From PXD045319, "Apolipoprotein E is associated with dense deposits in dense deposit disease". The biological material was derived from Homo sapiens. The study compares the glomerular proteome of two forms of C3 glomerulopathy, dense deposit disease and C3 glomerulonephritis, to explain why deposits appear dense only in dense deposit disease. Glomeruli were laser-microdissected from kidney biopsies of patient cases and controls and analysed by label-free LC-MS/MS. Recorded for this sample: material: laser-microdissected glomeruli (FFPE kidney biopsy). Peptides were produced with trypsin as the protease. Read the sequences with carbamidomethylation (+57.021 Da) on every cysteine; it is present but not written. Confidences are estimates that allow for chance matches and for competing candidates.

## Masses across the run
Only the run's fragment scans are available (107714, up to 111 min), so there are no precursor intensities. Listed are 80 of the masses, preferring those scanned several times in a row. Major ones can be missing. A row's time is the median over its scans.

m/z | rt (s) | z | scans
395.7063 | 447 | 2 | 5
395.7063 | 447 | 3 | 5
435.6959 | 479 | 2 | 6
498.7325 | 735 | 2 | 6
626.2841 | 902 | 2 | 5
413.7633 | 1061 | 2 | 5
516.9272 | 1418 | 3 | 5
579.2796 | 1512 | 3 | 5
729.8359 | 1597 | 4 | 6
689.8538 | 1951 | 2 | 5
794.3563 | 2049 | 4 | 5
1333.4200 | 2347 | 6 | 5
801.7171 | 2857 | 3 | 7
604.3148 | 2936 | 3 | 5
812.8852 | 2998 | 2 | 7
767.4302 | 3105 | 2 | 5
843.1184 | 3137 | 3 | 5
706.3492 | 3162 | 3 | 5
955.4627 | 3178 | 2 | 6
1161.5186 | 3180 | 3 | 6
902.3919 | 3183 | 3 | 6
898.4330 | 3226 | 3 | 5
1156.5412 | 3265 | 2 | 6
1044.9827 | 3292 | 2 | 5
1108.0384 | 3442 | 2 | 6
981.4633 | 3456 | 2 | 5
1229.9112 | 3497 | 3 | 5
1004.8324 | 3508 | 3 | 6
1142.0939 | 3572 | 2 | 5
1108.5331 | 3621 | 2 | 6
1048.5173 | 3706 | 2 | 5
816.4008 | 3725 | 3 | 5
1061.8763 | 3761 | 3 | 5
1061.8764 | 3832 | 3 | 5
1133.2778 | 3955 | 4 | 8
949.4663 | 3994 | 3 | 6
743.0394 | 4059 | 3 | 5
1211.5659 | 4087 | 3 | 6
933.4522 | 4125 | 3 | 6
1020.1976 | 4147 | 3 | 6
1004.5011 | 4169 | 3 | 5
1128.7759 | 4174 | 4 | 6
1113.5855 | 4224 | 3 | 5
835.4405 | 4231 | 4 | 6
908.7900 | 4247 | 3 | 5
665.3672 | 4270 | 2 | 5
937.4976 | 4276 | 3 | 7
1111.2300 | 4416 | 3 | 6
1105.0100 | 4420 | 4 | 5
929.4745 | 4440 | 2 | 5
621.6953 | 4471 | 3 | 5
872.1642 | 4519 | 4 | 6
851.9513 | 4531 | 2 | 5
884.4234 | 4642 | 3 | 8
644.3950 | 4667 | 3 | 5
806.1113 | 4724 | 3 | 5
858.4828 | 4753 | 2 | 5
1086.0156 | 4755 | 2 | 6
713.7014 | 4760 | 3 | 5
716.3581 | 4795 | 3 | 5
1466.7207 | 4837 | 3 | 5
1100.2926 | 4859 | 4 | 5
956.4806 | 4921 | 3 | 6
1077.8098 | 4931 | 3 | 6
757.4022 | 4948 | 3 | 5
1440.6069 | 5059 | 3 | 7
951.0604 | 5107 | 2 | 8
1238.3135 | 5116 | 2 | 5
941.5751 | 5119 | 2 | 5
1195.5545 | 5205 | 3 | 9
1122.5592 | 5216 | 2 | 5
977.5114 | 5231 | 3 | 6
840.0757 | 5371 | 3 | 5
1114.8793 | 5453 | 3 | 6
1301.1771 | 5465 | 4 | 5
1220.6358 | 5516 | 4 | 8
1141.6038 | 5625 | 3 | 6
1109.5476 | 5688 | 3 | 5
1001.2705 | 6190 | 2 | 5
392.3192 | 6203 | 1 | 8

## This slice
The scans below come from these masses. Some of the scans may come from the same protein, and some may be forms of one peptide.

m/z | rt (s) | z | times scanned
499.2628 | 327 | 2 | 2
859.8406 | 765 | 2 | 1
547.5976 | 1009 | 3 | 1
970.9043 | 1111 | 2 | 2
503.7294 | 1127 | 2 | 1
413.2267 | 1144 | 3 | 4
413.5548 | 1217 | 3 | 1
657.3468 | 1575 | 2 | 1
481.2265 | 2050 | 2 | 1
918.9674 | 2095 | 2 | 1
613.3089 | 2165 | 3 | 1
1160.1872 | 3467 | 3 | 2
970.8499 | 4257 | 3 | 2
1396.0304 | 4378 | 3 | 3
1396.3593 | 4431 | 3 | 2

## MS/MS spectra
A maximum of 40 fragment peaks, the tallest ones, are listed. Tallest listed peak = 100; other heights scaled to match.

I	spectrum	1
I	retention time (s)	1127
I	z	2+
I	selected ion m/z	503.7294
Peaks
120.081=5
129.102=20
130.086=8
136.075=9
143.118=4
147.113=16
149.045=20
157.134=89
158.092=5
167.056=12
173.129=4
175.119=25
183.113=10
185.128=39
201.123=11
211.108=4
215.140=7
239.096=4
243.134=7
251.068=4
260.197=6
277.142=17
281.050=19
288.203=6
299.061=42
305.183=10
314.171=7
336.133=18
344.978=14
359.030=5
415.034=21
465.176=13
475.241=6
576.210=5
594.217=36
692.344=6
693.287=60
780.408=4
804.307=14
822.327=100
Peaks accounted for: nothing assigned
Best hit: unidentified

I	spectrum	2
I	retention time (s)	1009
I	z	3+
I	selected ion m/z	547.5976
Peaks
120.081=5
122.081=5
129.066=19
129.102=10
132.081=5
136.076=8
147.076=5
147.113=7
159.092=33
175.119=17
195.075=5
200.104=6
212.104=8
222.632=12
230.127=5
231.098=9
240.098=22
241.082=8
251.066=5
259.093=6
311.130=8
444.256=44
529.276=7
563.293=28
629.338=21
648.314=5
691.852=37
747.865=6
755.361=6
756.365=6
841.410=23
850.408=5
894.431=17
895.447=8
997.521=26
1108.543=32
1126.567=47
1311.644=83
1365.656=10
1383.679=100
Peaks accounted for: 1311.644 y_11; 444.256 y_4; 691.852 y_12^2+; 159.092 imm. W; 1108.543 y_10-NH3; 563.293 y_10^2+; 997.521 y_9; 841.410 y_8; 629.338 y_6; 175.119 y_1; 222.632 y_4^2+; 1365.656 y_12-NH3; 231.098 a_2; 241.082 b_2-H2O; 747.865 y_13-NH3^2+; 259.093 b_2; 756.365 y_13^2+
Best hit: EQ(+0.98)AWQRPDGQPATR
Match probability: 90%

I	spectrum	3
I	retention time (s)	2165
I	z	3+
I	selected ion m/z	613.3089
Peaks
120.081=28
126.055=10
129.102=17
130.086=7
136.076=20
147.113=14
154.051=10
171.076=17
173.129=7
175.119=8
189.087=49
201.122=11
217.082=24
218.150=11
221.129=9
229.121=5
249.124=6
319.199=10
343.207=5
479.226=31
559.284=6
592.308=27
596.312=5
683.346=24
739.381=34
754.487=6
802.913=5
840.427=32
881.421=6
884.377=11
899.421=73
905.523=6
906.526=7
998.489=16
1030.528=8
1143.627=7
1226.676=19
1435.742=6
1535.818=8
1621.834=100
Peaks accounted for: 1621.834 y_15; 899.421 b_9; 189.087 a_2; 739.381 y_6; 840.427 y_7; 479.226 y_4; 120.081 imm. F; 592.308 y_5; 217.082 b_2; 129.102 y_1-H2O; 998.489 b_10; 147.113 y_1; 201.122 y_2-NH3; 218.150 y_2; 319.199 y_3; 221.129 internal-TF-CO; 130.086 y_1-NH3; 559.284 b_5; 1435.742 y_13; 249.124 internal-TF; 802.913 y_15-NH3^2+; 343.207 internal-SVR
Best hit: SQ(+0.98)SVRPGADVTFICTAK
Match probability: 98%

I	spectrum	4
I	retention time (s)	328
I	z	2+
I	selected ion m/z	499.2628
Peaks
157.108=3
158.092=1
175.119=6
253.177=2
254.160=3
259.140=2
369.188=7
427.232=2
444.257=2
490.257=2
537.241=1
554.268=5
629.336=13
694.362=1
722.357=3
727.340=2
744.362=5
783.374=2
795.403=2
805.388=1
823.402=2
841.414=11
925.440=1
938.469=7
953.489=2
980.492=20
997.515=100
Against scan 2, the neutral mass is about 643.26 Da lighter. The peaks in common include that scan's y_1, y_4, y_6 and y_8.
Peaks accounted for: 997.515 parent; 629.336 y_6; 841.414 y_8; 369.188 b_3; 175.119 y_1; 554.268 b_5; 744.362 y_7; 722.357 b_7; 254.160 b_2; 157.108 y_1-H2O; 490.257 parent-H2O^2+; 727.340 y_7-NH3; 823.402 b_8; 444.257 y_4; 427.232 y_4-NH3; 259.140 y_2-NH3; 694.362 a_7; 158.092 y_1-NH3; 805.388 b_8-H2O; 537.241 b_5-NH3
Best hit: RPDGQPATR
Match probability: 99%

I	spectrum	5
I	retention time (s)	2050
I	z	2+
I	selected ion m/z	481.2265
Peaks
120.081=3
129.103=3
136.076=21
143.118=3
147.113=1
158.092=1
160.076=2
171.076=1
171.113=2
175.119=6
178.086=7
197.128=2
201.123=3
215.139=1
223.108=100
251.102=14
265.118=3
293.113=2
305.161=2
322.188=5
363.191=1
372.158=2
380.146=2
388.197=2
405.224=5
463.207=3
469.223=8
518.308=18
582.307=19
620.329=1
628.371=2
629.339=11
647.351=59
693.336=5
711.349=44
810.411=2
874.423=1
Peaks accounted for: 223.108 a_2; 647.351 y_5-CH4SO; 711.349 y_5; 136.076 imm. Y; 582.307 y_4; 518.308 y_4-CH4SO; 251.102 b_2; 469.223 y_3; 175.119 y_1; 693.336 y_5-H2O; 405.224 y_3-CH4SO; 322.188 y_2; 120.081 imm. F; 265.118 internal-YE-CO; 293.113 internal-YE; 305.161 y_2-NH3; 380.146 b_3; 810.411 y_6-CH4SO; 158.092 y_1-NH3
Best hit: SYEIM(+15.99)FR
Match probability: 99%

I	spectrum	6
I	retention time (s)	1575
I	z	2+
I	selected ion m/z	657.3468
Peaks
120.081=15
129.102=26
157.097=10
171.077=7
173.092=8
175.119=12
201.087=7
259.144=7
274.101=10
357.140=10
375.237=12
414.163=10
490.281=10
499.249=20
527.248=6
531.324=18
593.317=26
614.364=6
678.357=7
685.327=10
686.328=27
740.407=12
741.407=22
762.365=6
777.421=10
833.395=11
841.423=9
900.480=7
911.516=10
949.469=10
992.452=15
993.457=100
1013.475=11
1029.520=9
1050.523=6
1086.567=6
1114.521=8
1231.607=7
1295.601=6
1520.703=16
Peaks accounted for: 593.317 y_5; 175.119 y_1; 900.480 y_8; 1086.567 y_9
Best hit: LNWGHIPSHPR
Match probability: 90%

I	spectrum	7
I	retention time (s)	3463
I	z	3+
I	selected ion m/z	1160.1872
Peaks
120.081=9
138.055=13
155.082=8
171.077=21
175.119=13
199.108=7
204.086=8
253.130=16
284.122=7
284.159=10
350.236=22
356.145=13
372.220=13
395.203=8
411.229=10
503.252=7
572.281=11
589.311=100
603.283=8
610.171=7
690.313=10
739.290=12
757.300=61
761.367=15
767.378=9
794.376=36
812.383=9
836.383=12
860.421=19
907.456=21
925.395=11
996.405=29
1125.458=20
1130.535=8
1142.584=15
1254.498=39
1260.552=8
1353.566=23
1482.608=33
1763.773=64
Peaks accounted for: 589.311 y_5; 1763.773 y_15; 1254.498 y_10; 1482.608 y_12; 996.405 y_8; 1353.566 y_11; 1125.458 y_9; 860.421 b_9; 175.119 y_1; 356.145 internal-PEE; 836.383 y_7; 572.281 y_5-NH3; 690.313 b_7; 1260.552 y_22^2+; 155.082 internal-PG; 395.203 y_3
Best hit: VSGISMDVAVPEETGQDPALEVEQ(+0.98)CSCPPGYR
Match probability: 90%

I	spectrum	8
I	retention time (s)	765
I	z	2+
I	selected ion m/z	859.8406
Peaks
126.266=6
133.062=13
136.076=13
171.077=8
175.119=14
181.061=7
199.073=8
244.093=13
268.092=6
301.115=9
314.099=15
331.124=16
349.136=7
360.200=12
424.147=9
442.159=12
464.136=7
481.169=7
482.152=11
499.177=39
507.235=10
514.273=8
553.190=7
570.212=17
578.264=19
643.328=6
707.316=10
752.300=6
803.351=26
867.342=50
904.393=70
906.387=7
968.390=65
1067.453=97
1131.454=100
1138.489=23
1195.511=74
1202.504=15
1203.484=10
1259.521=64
Peaks accounted for: 1131.454 y_9; 1067.453 y_9-CH4SO; 1195.511 y_11-CH4SO; 904.393 y_8-CH4SO; 968.390 y_8; 1259.521 y_11; 867.342 y_7; 499.177 b_5-H2O; 803.351 y_7-CH4SO; 1138.489 y_10-CH4SO; 578.264 y_5; 570.212 b_6-H2O; 331.124 internal-SDQ; 1202.504 y_10; 314.099 b_3-H2O; 175.119 y_1; 244.093 internal-DQ; 136.076 imm. Y; 360.200 y_3; 442.159 b_4-H2O; 507.235 y_4; 707.316 y_6; 301.115 internal-DQG; 199.073 b_2-H2O; 514.273 y_5-CH4SO
Best hit: ESDQGAYTCEAM(+15.99)NAR
Match probability: 99%

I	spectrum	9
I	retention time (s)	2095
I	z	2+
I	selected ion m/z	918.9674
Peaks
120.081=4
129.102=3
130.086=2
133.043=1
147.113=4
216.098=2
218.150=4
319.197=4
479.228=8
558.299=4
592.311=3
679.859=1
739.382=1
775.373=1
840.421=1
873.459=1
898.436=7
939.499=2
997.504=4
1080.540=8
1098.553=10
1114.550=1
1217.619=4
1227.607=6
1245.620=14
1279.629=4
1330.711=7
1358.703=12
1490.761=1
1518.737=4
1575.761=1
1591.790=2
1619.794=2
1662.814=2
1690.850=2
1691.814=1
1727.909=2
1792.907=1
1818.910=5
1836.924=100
Against scan 3, this peptide measures about 0.98 Da lighter. Shared peaks include scan 3's y_1, y_2, y_3, y_4, y_5, y_6 and y_7. Moved by the same mass: that scan's b_2 to 216.098, b_5 to 558.299, b_9 to 898.436, b_10 to 997.504.
Peaks accounted for: 1836.924 parent; 1245.620 b_12; 1358.703 b_13; 1098.553 b_11; 479.228 y_4; 1080.540 b_11-H2O; 1330.711 a_13; 898.436 b_9; 1227.607 b_12-H2O; 1518.737 b_14; 997.504 b_10; 218.150 y_2; 120.081 imm. F; 147.113 y_1; 1279.629 y_12; 319.197 y_3; 558.299 b_5; 1217.619 a_12; 129.102 y_1-H2O; 592.311 y_5; 939.499 y_8; 130.086 y_1-NH3; 1619.794 b_15; 1591.790 a_15; 216.098 b_2; 133.043 imm. C(cam); 739.382 y_6; 840.421 y_7; 679.859 b_13^2+
Best hit: SQSVRPGADVTFICTAK
Match probability: 99%

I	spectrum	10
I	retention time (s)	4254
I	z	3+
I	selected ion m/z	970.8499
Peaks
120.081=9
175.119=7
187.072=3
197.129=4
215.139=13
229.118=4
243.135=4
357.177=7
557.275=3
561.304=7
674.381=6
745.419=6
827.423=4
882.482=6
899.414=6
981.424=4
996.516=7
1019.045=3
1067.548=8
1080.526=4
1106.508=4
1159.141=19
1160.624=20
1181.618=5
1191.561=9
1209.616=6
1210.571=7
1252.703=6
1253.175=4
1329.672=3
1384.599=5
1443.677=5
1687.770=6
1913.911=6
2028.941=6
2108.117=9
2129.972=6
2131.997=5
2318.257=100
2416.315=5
Peaks accounted for: 2318.257 y_23; 120.081 imm. F; 2108.117 y_21; 175.119 y_1; 1019.045 y_20^2+
Best hit: ATFSSVPLAASISAVSLEVAQPGPSN(+0.98)RPR
Match probability: 15%
Competing matches: ATFSSVPLAASISAVSLEVAQ(+0.98)PGPSNRPR (confidence 10%)
The site of the modification is ambiguous.

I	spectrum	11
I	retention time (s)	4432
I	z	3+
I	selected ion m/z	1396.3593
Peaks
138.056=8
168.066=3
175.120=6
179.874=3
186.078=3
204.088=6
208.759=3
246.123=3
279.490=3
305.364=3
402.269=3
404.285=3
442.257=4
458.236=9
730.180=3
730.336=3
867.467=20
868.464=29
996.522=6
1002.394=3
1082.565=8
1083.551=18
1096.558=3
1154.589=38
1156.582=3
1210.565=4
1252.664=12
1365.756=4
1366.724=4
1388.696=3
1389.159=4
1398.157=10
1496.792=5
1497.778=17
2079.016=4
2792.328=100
Peaks accounted for: 1154.589 y_11; 867.467 y_8; 1083.551 y_10; 1497.778 y_14; 458.236 y_4; 996.522 y_9; 175.120 y_1; 1366.724 y_13
Best hit: YTLSYTAGPQGSPLSDPDVQITGNNIMLVASQ(+0.98)PALQGPER
Match probability: 30%
Competing matches: YTLSYTAGPQGSPLSDPDVQITGNNIMLVASQPALQ(+0.98)GPER (confidence 25%)
The site of the modification is ambiguous.

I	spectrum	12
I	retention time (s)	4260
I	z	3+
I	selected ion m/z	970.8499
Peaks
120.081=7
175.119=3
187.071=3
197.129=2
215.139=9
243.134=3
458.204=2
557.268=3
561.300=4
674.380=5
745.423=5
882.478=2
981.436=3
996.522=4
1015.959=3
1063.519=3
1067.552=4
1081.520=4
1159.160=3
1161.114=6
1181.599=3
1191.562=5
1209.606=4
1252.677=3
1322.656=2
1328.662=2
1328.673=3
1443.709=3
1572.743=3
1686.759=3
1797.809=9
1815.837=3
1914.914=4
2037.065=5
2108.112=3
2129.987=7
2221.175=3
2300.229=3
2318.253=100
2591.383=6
Peaks accounted for: 2318.253 y_23; 215.139 internal-LE-CO; 120.081 imm. F; 2591.383 y_26; 2037.065 y_20; 2108.112 y_21; 2300.229 y_23-H2O; 1063.519 y_10-NH3; 1252.677 y_25^2+; 243.134 internal-LE; 2221.175 y_22; 175.119 y_1; 197.129 internal-VP
Best hit: ATFSSVPLAASISAVSLEVAQPGPSN(+0.98)RPR
Match probability: 40%
Competing matches: ATFSSVPLAASISAVSLEVAQ(+0.98)PGPSNRPR (confidence 30%)
The site of the modification is ambiguous.

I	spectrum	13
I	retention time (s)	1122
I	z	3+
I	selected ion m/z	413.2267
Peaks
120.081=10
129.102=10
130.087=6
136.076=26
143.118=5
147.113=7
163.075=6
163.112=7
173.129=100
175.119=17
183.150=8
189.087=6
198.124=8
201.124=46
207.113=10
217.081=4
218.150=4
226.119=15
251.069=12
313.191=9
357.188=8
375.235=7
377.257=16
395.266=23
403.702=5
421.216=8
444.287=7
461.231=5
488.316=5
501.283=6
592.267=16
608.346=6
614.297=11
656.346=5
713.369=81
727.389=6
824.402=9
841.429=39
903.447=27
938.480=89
Peaks accounted for: 173.129 a_2; 938.480 y_9; 713.369 y_7; 201.124 b_2; 841.429 y_8; 175.119 y_1; 226.119 internal-PQ; 824.402 y_8-NH3; 357.188 y_7^2+; 198.124 internal-PQ-CO; 421.216 y_8^2+; 375.235 y_3; 656.346 y_6; 461.231 y_9-NH3^2+
Best hit: SIVPQGGSHSLR
Match probability: 99%

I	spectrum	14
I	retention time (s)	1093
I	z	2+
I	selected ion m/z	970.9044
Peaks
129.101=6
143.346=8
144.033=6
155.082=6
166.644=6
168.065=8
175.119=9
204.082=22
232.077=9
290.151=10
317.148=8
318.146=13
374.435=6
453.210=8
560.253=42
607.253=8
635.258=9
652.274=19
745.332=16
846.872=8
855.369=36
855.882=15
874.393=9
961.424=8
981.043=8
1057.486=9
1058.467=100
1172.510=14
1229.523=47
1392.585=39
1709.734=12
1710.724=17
Peaks accounted for: 1058.467 y_9; 1229.523 y_11; 560.253 y_4; 1392.585 y_12; 855.369 y_15^2+; 204.082 a_2; 652.274 internal-PGYYGN; 1710.724 y_15 M+1; 745.332 y_6; 1172.510 y_10; 318.146 internal-PGY; 1709.734 y_15; 874.393 y_7; 175.119 y_1; 232.077 b_2; 961.424 y_8; 846.872 y_15-NH3^2+; 155.082 internal-PG
Best hit: CAPGYYGNPSQ(+0.98)GQPCQR
Match probability: 95%

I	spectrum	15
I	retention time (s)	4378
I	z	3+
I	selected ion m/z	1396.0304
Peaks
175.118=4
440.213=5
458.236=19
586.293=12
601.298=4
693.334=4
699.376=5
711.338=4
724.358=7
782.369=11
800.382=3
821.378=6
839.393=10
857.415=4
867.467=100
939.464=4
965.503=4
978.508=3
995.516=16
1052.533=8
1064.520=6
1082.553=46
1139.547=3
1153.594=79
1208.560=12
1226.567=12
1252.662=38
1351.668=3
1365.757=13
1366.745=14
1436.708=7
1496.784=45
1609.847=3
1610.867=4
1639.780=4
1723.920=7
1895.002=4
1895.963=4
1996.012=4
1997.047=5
Peaks accounted for: 867.467 y_8; 1153.594 y_11; 1082.553 y_10; 1496.784 y_14; 1252.662 y_12; 458.236 y_4; 995.516 y_9; 1365.757 y_13; 586.293 y_5; 1226.567 b_12; 1208.560 b_12-H2O; 782.369 b_7-H2O; 839.393 b_8-H2O; 1723.920 y_16; 1436.708 b_14; 1064.520 b_10-H2O; 440.213 internal-PDVQ; 699.376 y_6; 939.464 y_18-NH3^2+; 711.338 b_6-H2O; 1895.963 y_37-H2O^2+; 175.118 y_1; 1895.002 y_18; 857.415 b_8; 1996.012 y_19; 978.508 y_9-NH3; 1139.547 b_11; 800.382 b_7; 1609.847 y_15
Best hit: YTLSYTAGPQGSPLSDPDVQITGNNIMLVASQPALQGPER
Match probability: 99%

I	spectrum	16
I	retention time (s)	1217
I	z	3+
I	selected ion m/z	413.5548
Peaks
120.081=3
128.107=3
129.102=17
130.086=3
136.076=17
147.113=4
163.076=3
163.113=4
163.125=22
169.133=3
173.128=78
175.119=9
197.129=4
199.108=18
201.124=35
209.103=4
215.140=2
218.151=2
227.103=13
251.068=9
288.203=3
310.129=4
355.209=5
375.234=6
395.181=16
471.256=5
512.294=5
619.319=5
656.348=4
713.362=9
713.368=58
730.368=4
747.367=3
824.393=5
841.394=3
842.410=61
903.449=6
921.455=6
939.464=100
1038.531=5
Relative to scan 13, this peptide measures about 0.98 Da heavier. The peaks in common include that scan's b_2, y_1, y_3, y_6 and y_7. Shifted by that mass: scan 13's y_8 to 842.410, y_9 to 939.464.
Peaks accounted for: 939.464 y_9; 173.128 a_2; 842.410 y_8; 713.368 y_7; 201.124 b_2; 199.108 internal-PQ(+0.98)-CO; 227.103 internal-PQ(+0.98); 175.119 y_1; 921.455 y_9-H2O; 375.234 y_3; 512.294 y_4; 1038.531 y_10; 656.348 y_6; 197.129 internal-VP; 169.133 internal-VP-CO; 288.203 y_2
Best hit: SIVPQ(+0.98)GGSHSLR
Match probability: 99%

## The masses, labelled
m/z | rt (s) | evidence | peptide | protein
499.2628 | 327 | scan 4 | RPDGQPATR | HSPG2
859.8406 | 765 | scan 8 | ESDQGAYTCEAM(+15.99)NAR | HSPG2
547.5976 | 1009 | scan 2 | EQ(+0.98)AWQRPDGQPATR | HSPG2
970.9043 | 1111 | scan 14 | CAPGYYGNPSQ(+0.98)GQPCQR | HSPG2
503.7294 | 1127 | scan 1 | not assigned | -
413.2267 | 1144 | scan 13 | SIVPQGGSHSLR | HSPG2
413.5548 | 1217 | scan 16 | SIVPQ(+0.98)GGSHSLR | HSPG2
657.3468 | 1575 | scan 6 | LNWGHIPSHPR | HSPG2
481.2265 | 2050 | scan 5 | SYEIM(+15.99)FR | HSPG2
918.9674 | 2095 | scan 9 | SQSVRPGADVTFICTAK | HSPG2
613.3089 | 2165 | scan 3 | SQ(+0.98)SVRPGADVTFICTAK | HSPG2
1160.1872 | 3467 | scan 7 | VSGISMDVAVPEETGQDPALEVEQ(+0.98)CSCPPGYR | HSPG2
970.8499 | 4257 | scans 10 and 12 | ATFSSVPLAASISAVSLEVAQPGPSN(+0.98)RPR (only a guess) | HSPG2, if the peptide is right
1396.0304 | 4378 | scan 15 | YTLSYTAGPQGSPLSDPDVQITGNNIMLVASQPALQGPER | HSPG2
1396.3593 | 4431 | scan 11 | YTLSYTAGPQGSPLSDPDVQITGNNIMLVASQ(+0.98)PALQGPER (only a guess) | HSPG2, if the peptide is right

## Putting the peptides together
- Scans 2, 3, 4, 5, 6, 7, 8, 9, 13, 14, 15 and 16: 10 peptides of Basement membrane-specific heparan sulfate proteoglycan core protein (HSPG2, P98160). These scans cover residues 442-452, 471-485, 1061-1074, 1102-1133, 1249-1265, 1417-1456, 1458-1464, 1686-1697 and 1780-1796 of its 4391 residues. Scans 10, 11 and 12 may belong here too.